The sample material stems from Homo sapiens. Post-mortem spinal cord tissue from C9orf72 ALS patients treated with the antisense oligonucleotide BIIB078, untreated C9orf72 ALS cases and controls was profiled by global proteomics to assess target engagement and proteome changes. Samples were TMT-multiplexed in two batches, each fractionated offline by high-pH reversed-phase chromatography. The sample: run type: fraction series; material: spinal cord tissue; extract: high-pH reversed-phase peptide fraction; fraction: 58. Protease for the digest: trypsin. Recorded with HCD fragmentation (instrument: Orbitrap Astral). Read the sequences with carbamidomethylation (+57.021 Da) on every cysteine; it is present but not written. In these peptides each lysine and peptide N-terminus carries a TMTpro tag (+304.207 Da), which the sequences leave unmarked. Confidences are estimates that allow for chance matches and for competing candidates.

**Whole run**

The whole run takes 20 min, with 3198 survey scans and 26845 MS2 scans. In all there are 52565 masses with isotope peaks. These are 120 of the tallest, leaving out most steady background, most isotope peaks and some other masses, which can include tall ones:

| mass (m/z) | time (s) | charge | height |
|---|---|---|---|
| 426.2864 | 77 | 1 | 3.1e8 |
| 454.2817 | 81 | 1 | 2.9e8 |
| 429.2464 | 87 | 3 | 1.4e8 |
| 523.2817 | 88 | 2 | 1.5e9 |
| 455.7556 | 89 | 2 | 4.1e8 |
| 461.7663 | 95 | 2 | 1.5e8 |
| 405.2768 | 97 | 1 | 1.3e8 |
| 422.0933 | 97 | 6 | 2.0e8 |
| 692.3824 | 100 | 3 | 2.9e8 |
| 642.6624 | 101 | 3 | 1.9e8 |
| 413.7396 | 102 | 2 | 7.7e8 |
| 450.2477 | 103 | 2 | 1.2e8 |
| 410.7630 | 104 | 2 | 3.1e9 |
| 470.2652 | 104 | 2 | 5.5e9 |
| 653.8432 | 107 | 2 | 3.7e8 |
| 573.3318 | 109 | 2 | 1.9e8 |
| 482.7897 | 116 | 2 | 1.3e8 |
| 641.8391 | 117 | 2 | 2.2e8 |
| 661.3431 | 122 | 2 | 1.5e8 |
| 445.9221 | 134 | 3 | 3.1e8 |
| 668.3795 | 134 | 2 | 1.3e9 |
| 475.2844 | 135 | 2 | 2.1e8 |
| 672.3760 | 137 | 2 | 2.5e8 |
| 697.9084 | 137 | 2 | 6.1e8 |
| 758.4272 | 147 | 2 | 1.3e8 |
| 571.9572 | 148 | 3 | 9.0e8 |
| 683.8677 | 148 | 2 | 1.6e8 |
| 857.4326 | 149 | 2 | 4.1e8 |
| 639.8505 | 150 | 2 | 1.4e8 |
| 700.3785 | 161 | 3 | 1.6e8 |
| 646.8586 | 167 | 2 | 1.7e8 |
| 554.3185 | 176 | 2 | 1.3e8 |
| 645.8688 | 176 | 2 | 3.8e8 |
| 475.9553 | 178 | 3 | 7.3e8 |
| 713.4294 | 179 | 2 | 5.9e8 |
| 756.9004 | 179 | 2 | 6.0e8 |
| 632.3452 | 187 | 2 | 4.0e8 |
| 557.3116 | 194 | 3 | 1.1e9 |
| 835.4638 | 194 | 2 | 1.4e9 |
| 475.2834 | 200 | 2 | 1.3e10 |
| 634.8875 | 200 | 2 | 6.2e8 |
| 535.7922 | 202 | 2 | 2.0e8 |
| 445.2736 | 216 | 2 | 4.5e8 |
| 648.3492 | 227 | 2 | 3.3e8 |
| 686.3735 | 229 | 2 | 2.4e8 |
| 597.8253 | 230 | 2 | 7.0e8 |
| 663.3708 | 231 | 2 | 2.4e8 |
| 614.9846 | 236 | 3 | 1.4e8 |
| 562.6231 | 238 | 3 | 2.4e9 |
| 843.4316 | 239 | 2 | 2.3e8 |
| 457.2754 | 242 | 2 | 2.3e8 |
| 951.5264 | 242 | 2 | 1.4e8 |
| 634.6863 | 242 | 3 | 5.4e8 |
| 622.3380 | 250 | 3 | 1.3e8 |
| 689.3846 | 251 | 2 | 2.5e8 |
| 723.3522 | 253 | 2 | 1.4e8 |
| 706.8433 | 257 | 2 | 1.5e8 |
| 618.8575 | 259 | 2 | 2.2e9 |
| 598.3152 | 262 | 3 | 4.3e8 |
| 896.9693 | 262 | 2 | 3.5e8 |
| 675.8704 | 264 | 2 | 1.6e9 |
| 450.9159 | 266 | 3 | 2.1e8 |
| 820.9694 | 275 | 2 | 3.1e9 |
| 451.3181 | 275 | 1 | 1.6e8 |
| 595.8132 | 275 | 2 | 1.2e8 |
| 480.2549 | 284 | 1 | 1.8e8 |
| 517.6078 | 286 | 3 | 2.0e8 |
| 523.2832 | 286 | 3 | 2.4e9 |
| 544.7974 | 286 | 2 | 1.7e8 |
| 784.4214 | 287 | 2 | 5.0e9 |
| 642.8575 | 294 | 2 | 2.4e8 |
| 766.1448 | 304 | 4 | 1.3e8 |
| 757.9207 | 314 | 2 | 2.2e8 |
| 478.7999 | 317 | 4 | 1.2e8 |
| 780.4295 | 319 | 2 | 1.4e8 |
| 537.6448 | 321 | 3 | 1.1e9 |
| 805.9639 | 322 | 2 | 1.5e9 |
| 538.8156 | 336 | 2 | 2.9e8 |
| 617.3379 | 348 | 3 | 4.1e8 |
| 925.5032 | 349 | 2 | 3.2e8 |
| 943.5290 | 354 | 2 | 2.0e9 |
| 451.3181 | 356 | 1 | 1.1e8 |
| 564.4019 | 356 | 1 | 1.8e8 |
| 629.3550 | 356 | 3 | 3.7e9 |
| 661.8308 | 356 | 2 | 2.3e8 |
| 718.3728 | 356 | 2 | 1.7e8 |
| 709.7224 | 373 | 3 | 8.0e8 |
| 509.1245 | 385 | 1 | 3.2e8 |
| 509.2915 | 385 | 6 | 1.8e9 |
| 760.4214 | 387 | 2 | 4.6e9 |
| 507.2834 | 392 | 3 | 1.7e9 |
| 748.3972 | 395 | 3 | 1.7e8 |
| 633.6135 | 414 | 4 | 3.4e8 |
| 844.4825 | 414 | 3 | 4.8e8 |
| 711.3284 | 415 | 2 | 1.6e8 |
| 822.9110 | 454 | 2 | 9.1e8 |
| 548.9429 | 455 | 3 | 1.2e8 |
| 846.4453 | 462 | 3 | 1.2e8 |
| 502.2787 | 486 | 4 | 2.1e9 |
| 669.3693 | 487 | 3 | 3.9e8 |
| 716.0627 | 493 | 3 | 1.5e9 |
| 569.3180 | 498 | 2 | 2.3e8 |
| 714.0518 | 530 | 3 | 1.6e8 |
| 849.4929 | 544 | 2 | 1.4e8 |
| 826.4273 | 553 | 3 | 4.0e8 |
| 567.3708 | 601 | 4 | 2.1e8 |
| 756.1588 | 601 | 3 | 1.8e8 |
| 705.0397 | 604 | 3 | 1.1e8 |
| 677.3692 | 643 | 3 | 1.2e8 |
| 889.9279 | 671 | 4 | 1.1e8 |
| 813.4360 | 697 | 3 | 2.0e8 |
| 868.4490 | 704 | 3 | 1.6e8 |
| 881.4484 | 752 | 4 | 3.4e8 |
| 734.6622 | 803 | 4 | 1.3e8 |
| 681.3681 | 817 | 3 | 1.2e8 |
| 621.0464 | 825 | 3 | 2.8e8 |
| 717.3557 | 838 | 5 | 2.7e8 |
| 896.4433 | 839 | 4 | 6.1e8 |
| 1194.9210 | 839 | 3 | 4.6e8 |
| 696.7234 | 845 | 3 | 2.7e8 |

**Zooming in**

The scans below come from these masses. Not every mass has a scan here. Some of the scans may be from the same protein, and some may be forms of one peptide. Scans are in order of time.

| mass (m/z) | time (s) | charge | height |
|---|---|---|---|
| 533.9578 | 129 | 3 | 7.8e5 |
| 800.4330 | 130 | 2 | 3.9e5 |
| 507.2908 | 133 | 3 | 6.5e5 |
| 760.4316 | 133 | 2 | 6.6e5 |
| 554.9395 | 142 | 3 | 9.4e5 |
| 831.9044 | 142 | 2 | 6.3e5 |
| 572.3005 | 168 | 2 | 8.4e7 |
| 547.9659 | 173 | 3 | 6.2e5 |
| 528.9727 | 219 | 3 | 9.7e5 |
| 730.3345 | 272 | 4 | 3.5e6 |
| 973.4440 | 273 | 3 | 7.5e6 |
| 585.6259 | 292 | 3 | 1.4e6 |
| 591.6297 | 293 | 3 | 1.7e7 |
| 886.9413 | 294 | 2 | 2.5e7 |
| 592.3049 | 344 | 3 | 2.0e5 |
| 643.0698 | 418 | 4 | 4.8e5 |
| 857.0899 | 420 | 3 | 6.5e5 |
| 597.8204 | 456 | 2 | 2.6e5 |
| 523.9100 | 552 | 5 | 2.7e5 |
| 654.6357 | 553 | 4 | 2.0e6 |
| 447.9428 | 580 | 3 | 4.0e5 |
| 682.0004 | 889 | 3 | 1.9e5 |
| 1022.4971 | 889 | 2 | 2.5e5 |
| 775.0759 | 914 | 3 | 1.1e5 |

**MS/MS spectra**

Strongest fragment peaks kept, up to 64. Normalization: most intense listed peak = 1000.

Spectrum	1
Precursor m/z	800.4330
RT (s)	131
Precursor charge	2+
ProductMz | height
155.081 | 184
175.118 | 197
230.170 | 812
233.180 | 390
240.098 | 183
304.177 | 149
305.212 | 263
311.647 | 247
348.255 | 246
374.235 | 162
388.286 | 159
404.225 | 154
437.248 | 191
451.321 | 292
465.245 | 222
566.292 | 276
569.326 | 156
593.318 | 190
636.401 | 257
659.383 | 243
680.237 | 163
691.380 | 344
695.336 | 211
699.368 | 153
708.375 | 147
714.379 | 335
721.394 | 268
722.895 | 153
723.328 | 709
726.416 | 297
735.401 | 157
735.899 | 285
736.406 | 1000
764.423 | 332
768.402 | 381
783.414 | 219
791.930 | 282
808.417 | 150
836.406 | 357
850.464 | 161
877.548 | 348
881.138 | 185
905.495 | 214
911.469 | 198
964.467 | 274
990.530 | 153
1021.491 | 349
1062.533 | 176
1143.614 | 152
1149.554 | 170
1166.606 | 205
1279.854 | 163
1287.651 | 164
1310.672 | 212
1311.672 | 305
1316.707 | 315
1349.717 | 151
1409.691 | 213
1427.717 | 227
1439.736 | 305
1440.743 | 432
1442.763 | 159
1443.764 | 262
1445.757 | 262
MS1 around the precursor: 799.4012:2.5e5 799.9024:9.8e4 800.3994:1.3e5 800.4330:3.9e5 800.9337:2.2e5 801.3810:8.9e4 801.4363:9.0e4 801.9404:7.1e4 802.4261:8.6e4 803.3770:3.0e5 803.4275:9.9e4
Ions assigned:
451.321 y1 +K
636.401 y3 +GQ
877.548 y5 +LQ
465.245 b1 +C
723.328 b3 +EE
836.406 b4 +L
964.467 b5 +Q
1021.491 b6 +G
1149.554 b7 +Q
437.248 a1
566.292 a2
695.336 a3
808.417 a4
791.930 precursor-NH3++
305.212 whole tag
ID: CEELQGQK
Estimated probability: 95%
Protein: Properdin (CFP, P27918)

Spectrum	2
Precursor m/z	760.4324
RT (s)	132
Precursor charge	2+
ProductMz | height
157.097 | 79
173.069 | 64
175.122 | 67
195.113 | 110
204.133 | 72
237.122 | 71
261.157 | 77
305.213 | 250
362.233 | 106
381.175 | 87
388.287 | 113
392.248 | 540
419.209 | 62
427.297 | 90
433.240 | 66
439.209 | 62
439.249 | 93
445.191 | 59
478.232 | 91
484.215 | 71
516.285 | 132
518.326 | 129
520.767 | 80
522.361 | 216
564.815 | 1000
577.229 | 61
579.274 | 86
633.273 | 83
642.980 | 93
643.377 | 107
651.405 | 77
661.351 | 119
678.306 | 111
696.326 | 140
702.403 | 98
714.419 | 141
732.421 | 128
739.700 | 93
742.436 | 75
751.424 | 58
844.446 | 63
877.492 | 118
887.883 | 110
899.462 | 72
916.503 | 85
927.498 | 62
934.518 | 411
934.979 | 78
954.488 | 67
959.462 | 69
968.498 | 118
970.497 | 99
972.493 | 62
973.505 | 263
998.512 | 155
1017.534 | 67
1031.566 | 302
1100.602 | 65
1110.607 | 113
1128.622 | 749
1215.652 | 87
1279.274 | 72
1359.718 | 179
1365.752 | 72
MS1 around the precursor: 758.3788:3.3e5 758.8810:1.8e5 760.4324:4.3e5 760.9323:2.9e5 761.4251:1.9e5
Ions assigned:
522.361 y2 +AK
651.405 y3 +E
877.492 y5 +PE
439.249 y5++
934.518 y6 +G
1031.566 y7 +P
516.285 y7++
1128.622 y8 +P
564.815 y8++
392.248 b1 +S
643.377 b4 +PPG
998.512 b7 +PEE
916.503 y6-H2O
1110.607 y8-H2O
751.424 precursor-H2O++
195.113 int(PP)
381.175 int(PGPE)
478.232 int(PPGPE)
305.213 whole tag
ID: SPPGPEEAK
Estimated probability: 99%
Protein: Inositol-trisphosphate 3-kinase B (ITPKB, P27987)

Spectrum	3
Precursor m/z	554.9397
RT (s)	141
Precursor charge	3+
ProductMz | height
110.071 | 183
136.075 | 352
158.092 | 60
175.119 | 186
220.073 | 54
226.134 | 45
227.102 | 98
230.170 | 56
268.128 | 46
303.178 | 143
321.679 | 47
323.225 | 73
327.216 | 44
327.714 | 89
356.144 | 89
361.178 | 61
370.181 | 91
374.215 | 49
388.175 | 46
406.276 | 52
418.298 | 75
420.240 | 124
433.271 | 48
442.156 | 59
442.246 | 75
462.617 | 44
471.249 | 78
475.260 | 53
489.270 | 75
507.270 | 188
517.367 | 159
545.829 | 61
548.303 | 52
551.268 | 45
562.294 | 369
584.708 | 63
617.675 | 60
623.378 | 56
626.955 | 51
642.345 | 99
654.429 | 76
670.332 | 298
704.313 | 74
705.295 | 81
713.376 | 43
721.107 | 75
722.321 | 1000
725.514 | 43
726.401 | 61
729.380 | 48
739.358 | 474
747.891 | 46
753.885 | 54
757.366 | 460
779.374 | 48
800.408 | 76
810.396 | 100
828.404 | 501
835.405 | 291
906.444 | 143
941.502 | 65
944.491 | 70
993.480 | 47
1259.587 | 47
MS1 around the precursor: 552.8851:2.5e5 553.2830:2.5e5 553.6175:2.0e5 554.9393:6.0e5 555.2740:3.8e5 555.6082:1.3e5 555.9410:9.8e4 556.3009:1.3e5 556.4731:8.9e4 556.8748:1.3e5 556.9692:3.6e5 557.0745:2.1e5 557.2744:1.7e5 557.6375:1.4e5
Ions assigned:
175.119 y1 +R
303.178 y2 +Q
374.215 y3 +A
475.260 y4 +T
562.294 y5 +S
722.321 y6 +C
835.405 y7 +I
906.444 y8 +A
993.480 y9 +S
420.240 b1 +D
507.270 b2 +S
670.332 b3 +Y
757.366 b4 +S
828.404 b5 +A
941.502 b6 +I
158.092 y1-NH3
704.313 y6-H2O
705.295 y6-NH3
489.270 b2-H2O
739.358 b4-H2O
810.396 b5-H2O
642.345 a3
800.408 a5
136.075 imm(Y)
ID: DSYSAICSTAQR
Estimated probability: 99%
Protein: Nesprin-1 (SYNE1, Q8NF91)

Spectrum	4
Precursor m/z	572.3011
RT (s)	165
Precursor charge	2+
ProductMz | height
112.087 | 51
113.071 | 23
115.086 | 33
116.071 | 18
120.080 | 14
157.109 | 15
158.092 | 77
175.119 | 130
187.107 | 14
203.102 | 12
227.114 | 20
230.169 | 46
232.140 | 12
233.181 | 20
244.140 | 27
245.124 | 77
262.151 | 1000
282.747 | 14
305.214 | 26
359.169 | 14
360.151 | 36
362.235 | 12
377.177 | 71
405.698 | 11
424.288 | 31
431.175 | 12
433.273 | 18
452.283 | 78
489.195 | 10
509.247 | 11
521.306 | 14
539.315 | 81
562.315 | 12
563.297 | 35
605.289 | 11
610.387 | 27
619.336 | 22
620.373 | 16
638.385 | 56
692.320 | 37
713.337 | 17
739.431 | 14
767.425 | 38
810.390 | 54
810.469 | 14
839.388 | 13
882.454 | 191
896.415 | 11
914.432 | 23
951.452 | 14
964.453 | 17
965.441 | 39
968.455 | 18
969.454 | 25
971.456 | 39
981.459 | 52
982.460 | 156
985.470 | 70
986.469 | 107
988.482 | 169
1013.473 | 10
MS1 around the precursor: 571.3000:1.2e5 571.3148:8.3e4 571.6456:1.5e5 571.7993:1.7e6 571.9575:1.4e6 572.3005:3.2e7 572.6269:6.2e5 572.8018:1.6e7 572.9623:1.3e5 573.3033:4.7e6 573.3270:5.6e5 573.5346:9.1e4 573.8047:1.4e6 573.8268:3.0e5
Ions assigned:
175.119 y1 +R
262.151 y2 +S
377.177 y3 +D
605.289 y5 +VE
692.320 y6 +S
452.283 b1 +F
539.315 b2 +S
638.385 b3 +V
767.425 b4 +E
882.454 b5 +D
157.109 y1-H2O
158.092 y1-NH3
244.140 y2-H2O
245.124 y2-NH3
359.169 y3-H2O
360.151 y3-NH3
489.195 y4-NH3
521.306 b2-H2O
620.373 b3-H2O
424.288 a1
610.387 a3
739.431 a4
563.297 precursor-H2O++
187.107 int(SV)
431.175 int(SVED)
112.087 imm(R-NH3)
120.080 imm(F)
305.214 whole tag
ID: FSVEDSR
Estimated probability: 99%
Protein: Tenascin-R (TNR, Q92752)

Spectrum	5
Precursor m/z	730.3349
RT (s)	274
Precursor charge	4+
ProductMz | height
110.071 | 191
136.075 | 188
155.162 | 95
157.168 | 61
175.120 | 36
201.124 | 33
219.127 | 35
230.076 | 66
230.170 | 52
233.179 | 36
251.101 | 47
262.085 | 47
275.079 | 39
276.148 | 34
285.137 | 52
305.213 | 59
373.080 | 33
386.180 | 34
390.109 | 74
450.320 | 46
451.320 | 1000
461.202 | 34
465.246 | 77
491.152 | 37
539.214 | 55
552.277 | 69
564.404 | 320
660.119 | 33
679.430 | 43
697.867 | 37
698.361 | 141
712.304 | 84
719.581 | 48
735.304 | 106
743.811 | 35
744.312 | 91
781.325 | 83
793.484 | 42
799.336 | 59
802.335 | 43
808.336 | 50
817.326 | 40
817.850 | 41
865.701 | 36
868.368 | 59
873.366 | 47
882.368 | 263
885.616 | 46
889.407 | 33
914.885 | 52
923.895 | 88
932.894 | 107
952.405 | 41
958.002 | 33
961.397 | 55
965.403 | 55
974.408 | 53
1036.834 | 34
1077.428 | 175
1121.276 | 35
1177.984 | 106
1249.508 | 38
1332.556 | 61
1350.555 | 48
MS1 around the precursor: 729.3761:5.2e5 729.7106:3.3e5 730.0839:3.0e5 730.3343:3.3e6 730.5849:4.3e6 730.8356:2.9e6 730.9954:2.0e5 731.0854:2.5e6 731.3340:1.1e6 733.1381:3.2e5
Ions assigned:
451.320 y1 +K
564.404 y2 +I
679.430 y3 +D
793.484 y4 +N
465.246 b1 +C
552.277 b2 +S
712.304 b3 +C
799.336 b4 +S
1077.428 b6 +YD
1249.508 b8 +AT
1350.555 b9 +T
744.312 b10++ +H
817.850 b11++ +F
882.368 b12++ +E
932.894 b13++ +T
781.325 b4-H2O
1332.556 b9-H2O
735.304 b10-H2O++
873.366 b12-H2O++
923.895 b13-H2O++
974.408 b14-H2O++
230.076 int(ND)
251.101 int(SY)
262.085 int(TC)
275.079 int(CN)
285.137 int(HF)
386.180 int(THF)
390.109 int(CND)
491.152 int(TCND)
110.071 imm(H)
136.075 imm(Y)
305.213 whole tag
ID: CSCSYDATTHFETTCNDIK
Estimated probability: 99%
Protein: Rab GDP dissociation inhibitor alpha (GDI1, P31150)

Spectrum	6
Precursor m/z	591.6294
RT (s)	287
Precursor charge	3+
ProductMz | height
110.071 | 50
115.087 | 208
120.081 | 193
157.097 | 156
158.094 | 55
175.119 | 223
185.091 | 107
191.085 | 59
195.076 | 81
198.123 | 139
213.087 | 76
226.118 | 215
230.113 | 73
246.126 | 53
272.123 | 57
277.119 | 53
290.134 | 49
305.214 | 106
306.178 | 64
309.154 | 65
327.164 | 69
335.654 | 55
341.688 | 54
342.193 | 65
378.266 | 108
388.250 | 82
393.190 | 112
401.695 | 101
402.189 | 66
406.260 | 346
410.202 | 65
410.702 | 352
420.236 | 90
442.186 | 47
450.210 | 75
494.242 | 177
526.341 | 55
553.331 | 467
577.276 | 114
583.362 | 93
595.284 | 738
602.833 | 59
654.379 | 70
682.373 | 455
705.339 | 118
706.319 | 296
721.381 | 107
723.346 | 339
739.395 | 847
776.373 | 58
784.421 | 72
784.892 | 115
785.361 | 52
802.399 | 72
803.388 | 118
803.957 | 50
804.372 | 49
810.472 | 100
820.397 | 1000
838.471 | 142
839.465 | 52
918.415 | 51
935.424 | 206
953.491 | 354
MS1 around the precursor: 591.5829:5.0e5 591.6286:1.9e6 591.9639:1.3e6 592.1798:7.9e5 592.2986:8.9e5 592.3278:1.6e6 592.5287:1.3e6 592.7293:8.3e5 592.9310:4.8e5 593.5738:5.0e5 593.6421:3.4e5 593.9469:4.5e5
Ions assigned:
175.119 y1 +R
393.190 y3 +SM
494.242 y4 +T
595.284 y5 +T
723.346 y6 +Q
820.397 y7 +P
410.702 y7++
935.424 y8 +D
406.260 b1 +T
553.331 b2 +F
682.373 b3 +E
739.395 b4 +G
838.471 b5 +V
953.491 b6 +D
158.094 y1-NH3
577.276 y5-H2O
705.339 y6-H2O
706.319 y6-NH3
401.695 y7-H2O++
402.189 y7-NH3++
721.381 b4-H2O
378.266 a1
654.379 a3
810.472 a5
157.097 int(GV)
185.091 int(DP-CO)
198.123 int(PQ-CO)
213.087 int(DP)
226.118 int(PQ)
230.113 int(QT)
272.123 int(GVD)
277.119 int(FE)
290.134 int(TTS)
309.154 int(PQT-H2O)
327.164 int(PQT)
120.081 imm(F)
305.214 whole tag
ID: TFEGVDPQTTSMR
Estimated probability: 99%
Protein: Rab GDP dissociation inhibitor alpha (GDI1, P31150)

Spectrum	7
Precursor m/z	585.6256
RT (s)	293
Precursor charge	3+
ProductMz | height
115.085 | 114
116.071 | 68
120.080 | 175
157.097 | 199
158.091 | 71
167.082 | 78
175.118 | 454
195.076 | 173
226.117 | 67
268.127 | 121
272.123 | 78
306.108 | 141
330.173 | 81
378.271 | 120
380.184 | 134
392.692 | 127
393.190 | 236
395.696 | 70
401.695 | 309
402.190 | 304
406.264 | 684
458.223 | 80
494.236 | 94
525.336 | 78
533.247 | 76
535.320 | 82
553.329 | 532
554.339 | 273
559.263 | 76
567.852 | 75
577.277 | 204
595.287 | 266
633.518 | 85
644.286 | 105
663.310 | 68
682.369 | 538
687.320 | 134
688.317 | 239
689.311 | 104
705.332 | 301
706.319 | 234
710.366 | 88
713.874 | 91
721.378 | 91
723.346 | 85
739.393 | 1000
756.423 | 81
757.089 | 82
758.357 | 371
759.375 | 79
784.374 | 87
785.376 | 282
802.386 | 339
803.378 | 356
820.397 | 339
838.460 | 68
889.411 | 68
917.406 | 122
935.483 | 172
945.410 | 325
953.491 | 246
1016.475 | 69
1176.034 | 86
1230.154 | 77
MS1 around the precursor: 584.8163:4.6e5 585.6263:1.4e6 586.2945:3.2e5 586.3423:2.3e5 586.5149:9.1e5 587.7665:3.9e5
Ions assigned: no assignments
ID: not identified

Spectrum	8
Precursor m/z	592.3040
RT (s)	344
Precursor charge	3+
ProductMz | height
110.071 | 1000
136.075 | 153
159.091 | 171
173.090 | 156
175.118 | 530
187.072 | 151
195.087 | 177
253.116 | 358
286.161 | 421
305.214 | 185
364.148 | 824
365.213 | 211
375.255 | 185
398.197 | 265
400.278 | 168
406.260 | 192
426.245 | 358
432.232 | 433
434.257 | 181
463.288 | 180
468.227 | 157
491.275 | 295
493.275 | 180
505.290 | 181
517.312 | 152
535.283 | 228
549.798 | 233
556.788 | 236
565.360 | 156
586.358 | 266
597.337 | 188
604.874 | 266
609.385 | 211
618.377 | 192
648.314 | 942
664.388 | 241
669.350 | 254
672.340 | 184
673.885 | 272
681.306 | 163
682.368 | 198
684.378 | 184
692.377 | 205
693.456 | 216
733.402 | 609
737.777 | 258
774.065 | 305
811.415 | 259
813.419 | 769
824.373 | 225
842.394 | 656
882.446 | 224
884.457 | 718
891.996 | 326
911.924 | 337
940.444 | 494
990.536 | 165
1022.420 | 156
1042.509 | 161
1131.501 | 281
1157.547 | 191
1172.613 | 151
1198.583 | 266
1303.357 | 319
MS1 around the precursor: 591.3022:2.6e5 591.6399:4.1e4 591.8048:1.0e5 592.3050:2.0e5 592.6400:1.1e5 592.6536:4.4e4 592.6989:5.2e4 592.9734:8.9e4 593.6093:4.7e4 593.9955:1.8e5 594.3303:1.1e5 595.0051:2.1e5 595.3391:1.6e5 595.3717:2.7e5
Ions assigned:
175.118 y1 +R
432.232 y3 +WA
648.314 y5 +TD
842.394 y7 +GH
1042.509 y9 +SL
1157.547 y10 +D
505.290 b2 +AE
618.377 b3 +L
733.402 b4 +D
990.536 b7 +SLG
672.340 b10++ +HTD
824.373 y7-H2O
110.071 imm(H)
159.091 imm(W)
305.214 whole tag
ID: AELDSLGHTDWAR
Estimated probability: 98%
Protein: Protein spire homolog 2 (SPIRE2, Q8WWL2)

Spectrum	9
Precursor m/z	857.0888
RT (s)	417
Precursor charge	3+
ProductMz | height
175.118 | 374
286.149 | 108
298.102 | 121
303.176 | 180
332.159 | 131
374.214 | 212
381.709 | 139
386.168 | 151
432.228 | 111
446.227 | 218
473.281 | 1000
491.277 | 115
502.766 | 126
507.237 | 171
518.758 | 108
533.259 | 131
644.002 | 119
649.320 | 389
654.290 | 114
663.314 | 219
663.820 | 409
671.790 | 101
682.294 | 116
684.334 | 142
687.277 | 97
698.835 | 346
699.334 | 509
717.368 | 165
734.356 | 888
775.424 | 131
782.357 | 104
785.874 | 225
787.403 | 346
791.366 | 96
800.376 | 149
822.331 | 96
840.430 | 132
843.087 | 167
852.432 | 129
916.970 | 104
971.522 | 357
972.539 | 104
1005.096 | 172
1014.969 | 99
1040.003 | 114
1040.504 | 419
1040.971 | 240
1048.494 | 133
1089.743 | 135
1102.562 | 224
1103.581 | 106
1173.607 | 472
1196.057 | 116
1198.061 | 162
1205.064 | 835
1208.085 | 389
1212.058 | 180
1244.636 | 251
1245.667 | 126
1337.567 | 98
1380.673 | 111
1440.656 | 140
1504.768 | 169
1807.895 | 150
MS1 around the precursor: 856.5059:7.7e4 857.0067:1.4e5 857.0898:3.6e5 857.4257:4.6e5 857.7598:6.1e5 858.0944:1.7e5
Ions assigned:
175.118 y1 +R
303.176 y2 +Q
374.214 y3 +A
473.281 y4 +V
787.403 y7 +AQD
971.522 y9 +LA
1102.562 y10 +M
1173.607 y11 +A
1244.636 y12 +A
1504.768 y14 +PY
1040.003 y19++
491.277 b2 +AD
381.709 b4++ +RD
446.227 b5++ +E
533.259 b7++ +SS
663.314 b9++ +PY
698.835 b10++ +A
734.356 b11++ +A
286.149 y2-NH3
699.334 y6-NH3
840.430 y8-H2O
1048.494 b7-NH3
791.366 b12-NH3++
332.159 int(PYA)
386.168 int(AAQD)
ID: ADRDESSPYAAMLAAQDVAQR
Estimated probability: 99%
Protein: Small ribosomal subunit protein uS11 (RPS14, P62263)

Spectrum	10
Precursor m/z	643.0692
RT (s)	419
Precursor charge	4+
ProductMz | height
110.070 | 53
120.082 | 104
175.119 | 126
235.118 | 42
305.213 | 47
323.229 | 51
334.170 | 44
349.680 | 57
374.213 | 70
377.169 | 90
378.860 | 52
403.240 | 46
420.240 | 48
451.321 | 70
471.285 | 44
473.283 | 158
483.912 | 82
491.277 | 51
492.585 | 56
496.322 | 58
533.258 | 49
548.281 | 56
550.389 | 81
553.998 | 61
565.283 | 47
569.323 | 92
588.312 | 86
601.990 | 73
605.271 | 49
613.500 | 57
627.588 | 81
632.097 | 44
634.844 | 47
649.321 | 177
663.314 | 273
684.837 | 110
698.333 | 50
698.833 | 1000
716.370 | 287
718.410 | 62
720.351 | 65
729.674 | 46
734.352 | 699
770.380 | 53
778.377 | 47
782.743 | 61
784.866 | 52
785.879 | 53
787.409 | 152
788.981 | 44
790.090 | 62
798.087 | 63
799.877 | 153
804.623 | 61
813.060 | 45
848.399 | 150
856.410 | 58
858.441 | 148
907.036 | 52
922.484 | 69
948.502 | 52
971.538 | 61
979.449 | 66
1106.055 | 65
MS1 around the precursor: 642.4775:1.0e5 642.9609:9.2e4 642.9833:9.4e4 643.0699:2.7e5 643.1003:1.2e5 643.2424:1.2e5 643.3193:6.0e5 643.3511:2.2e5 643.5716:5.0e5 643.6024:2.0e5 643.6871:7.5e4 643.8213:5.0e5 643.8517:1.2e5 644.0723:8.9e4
Same neutral mass as scan 9, in a different charge state and at about the same time. The peaks in common include that scan's b9++, b10++, b11++, y1, y3, y4, y7 and y9.
Ions assigned:
175.119 y1 +R
374.213 y3 +AQ
473.283 y4 +V
588.312 y5 +D
716.370 y6 +Q
787.409 y7 +A
858.441 y8 +A
971.538 y9 +L
491.277 b2 +AD
533.258 b7++
663.314 b9++ +PY
698.833 b10++ +A
734.352 b11++ +A
799.877 b12++ +M
856.410 b13++ +L
349.680 y6-H2O++
770.380 y7-NH3
305.213 whole tag
ID: ADRDESSPYAAMLAAQDVAQR
Estimated probability: 99%
Protein: Small ribosomal subunit protein uS11 (RPS14, P62263)

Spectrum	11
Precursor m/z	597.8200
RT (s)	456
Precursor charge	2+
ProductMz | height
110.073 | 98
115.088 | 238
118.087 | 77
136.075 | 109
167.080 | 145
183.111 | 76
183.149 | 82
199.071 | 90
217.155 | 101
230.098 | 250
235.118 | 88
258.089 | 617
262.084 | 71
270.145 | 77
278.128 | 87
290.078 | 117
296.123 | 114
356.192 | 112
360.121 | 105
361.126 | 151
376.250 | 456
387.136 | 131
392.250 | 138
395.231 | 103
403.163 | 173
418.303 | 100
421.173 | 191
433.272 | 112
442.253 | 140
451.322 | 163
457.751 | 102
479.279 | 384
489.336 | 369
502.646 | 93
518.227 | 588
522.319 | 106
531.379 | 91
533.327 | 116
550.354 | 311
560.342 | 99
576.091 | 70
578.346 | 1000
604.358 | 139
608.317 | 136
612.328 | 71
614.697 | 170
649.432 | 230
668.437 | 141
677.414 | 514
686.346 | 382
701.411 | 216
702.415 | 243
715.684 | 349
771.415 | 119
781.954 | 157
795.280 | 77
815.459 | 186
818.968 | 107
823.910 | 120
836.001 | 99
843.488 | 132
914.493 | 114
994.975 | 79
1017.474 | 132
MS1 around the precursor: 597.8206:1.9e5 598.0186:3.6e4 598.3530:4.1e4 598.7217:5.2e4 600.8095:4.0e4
Ions assigned:
421.173 y3 +CEL
518.227 y4 +P
392.250 b1 +S
479.279 b2 +S
578.346 b3 +V
677.414 b4 +V
403.163 y3-H2O
550.354 a3
ID: SSVVPCEL
Estimated probability: 95%
Protein: Proton-coupled zinc antiporter SLC30A1 (SLC30A1, Q9Y6M5)

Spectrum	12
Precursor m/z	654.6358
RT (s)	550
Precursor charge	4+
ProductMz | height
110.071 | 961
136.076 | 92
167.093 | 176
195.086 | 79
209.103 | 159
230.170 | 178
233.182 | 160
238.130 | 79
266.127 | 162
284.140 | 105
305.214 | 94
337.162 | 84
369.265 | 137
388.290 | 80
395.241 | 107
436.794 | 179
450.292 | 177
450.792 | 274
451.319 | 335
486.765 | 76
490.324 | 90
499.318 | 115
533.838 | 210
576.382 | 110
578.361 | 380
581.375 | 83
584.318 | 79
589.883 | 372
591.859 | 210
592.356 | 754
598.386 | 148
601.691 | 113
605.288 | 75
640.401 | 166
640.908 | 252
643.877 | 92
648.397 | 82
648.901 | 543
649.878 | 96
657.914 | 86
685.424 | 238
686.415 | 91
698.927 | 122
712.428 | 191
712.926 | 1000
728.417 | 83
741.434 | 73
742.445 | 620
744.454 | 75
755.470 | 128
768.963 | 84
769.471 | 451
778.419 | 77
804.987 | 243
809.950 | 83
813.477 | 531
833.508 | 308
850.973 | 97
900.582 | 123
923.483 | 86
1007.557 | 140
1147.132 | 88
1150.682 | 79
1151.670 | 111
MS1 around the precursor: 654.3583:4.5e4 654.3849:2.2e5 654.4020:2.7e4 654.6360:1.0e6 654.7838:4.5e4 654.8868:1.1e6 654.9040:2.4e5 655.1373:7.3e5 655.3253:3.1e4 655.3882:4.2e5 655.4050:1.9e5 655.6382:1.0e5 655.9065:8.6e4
Ions assigned:
451.319 y1 +K
598.386 y2 +F
685.424 y3 +S
742.445 y4 +G
813.477 y5 +A
1007.557 y7 +GH
809.950 y12++
369.265 b1++ +K
900.582 b2 +Y
450.792 b2++
499.318 b3++ +P
592.356 b4++ +W
648.901 b5++ +I
712.926 b6++ +Q
769.471 b7++ +L
804.987 b8++ +A
833.508 b9++ +G
601.691 b10+++ +H
490.324 b3-H2O++
167.093 int(GH-CO)
195.086 int(GH)
209.103 int(HA)
266.127 int(AGH)
284.140 int(PW)
337.162 int(AGHA)
110.071 imm(H)
136.076 imm(Y)
305.214 whole tag
ID: KYPWIQLAGHAGSFK
Estimated probability: 99%
Protein: Inositol-trisphosphate 3-kinase B (ITPKB, P27987)

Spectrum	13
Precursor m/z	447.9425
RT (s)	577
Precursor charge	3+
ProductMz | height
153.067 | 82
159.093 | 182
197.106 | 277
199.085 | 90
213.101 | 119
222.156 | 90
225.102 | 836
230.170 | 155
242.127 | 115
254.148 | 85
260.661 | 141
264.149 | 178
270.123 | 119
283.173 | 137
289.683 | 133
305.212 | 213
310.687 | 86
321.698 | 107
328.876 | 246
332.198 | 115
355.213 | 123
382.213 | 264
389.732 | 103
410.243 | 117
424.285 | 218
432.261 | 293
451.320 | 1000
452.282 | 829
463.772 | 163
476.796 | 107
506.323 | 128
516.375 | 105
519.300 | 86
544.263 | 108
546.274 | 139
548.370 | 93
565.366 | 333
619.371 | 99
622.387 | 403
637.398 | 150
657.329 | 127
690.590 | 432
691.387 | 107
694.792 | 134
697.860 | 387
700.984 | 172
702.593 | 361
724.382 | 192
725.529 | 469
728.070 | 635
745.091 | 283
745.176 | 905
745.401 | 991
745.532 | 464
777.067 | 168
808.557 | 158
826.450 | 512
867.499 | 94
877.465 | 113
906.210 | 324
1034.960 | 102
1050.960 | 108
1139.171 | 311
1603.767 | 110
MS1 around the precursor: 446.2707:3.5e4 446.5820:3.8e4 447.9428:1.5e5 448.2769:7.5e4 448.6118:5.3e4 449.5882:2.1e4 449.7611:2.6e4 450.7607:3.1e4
Ions assigned: no assignments
ID: unknown

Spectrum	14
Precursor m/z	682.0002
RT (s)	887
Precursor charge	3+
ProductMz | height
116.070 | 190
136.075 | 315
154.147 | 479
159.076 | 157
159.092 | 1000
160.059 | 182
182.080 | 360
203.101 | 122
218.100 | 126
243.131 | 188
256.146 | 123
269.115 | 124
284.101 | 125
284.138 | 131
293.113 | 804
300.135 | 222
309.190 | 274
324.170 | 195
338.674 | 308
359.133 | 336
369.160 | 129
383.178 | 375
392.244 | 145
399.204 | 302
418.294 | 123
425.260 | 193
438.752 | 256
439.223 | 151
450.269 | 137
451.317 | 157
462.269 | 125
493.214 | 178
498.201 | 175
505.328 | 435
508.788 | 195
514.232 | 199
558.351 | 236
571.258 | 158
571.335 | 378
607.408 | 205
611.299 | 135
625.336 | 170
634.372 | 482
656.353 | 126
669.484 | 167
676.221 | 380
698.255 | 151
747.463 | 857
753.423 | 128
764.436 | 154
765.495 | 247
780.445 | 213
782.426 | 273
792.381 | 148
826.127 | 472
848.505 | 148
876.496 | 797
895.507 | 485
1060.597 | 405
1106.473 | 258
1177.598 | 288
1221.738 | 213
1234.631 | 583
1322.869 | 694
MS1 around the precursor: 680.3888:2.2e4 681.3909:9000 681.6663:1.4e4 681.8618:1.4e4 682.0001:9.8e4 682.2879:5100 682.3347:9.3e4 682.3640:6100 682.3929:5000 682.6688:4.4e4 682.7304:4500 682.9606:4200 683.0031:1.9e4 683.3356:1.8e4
Ions assigned:
182.080 y1 +Y
392.244 b1 +S
505.328 b2 +I
634.372 b3 +E
747.463 b4 +L
876.496 b5 +E
1177.598 b7 +WD
1234.631 b8 +G
293.113 y2-H2O
848.505 a5
300.135 int(PMA)
359.133 int(WDG)
399.204 int(PMAV)
136.075 imm(Y)
159.092 imm(W)
ID: SIELEWDGPMAVTEY
Estimated probability: 99%
Protein: Tenascin-R (TNR, Q92752)

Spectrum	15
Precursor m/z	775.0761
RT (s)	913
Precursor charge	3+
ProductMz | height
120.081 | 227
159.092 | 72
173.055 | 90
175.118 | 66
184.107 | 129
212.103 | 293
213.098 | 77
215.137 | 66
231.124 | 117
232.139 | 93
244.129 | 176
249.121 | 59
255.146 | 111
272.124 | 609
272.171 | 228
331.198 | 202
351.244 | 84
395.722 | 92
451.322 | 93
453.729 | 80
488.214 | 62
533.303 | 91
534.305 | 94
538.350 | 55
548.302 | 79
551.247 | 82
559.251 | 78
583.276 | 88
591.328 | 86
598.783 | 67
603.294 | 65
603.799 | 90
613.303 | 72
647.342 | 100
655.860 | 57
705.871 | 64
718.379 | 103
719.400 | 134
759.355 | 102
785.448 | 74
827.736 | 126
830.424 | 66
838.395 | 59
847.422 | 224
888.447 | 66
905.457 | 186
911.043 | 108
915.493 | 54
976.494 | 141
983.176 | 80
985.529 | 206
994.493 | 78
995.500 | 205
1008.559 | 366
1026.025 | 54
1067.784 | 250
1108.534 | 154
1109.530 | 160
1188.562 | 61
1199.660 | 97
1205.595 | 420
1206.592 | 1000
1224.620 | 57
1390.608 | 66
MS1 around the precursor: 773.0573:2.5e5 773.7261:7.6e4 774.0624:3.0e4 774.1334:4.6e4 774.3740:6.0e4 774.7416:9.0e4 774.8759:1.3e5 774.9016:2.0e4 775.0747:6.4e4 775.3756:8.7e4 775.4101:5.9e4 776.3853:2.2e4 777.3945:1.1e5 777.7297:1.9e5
Ions assigned:
175.118 y1 +R
272.171 y2 +P
785.448 y7
985.529 y9 +AE
1199.660 y11 +TI
548.302 b2 +EN
905.457 b5 +LED
976.494 b6 +A
1224.620 b8 +FT
255.146 y2-NH3
591.328 y11-H2O++
1206.592 b8-H2O
120.081 imm(F)
ID: ENLEDAFTIAETELGIPR with an M+1 precursor
Estimated probability: 99%
Protein: Nesprin-1 (SYNE1, Q8NF91)

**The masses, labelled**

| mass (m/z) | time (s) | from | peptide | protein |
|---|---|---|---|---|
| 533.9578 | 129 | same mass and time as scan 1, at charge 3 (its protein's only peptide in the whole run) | CEELQGQK | CFP (rests on one peptide) |
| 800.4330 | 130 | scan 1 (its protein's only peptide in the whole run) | CEELQGQK | CFP (rests on one peptide) |
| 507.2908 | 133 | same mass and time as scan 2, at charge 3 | SPPGPEEAK | ITPKB |
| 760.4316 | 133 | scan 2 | SPPGPEEAK | ITPKB |
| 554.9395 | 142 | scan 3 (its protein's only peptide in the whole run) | DSYSAICSTAQR | SYNE1 (rests on one peptide) |
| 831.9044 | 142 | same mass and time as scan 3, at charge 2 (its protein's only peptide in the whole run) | DSYSAICSTAQR | SYNE1 (rests on one peptide) |
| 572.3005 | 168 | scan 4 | FSVEDSR | TNR |
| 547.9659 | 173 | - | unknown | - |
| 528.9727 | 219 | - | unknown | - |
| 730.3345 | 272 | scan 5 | CSCSYDATTHFETTCNDIK | GDI1 |
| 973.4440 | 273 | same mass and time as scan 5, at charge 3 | CSCSYDATTHFETTCNDIK | GDI1 |
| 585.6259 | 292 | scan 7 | unknown | - |
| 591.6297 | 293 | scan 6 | TFEGVDPQTTSMR | GDI1 |
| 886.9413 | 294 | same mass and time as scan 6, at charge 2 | TFEGVDPQTTSMR | GDI1 |
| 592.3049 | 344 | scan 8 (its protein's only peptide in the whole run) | AELDSLGHTDWAR | SPIRE2 (rests on one peptide) |
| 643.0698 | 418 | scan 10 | ADRDESSPYAAMLAAQDVAQR | RPS14 |
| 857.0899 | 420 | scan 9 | ADRDESSPYAAMLAAQDVAQR | RPS14 |
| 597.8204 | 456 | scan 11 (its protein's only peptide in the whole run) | SSVVPCEL | SLC30A1 (rests on one peptide) |
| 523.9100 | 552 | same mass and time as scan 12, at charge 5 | KYPWIQLAGHAGSFK | ITPKB |
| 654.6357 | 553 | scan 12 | KYPWIQLAGHAGSFK | ITPKB |
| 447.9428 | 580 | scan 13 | unknown | - |
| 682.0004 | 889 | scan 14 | SIELEWDGPMAVTEY | TNR |
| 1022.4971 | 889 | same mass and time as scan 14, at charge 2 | SIELEWDGPMAVTEY | TNR |
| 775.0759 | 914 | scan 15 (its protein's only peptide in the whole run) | ENLEDAFTIAETELGIPR with an M+1 precursor | SYNE1 (rests on one peptide) |

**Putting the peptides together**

- Scans 2 and 12: 2 peptides of Inositol-trisphosphate 3-kinase B (ITPKB, P27987). These scans cover residues 120-128 and 667-681 of its 946 residues.
- Scans 3 and 15: 2 peptides of Nesprin-1 (SYNE1, Q8NF91). These scans cover residues 237-254 and 4015-4026 of its 8797 residues.
- Scans 4 and 14: 2 peptides of Tenascin-R (TNR, Q92752). These scans cover residues 341-355 and 1244-1250 of its 1358 residues.
- Scans 5 and 6: 2 peptides of Rab GDP dissociation inhibitor alpha (GDI1, P31150). These scans cover residues 157-169 and 400-418 of its 447 residues.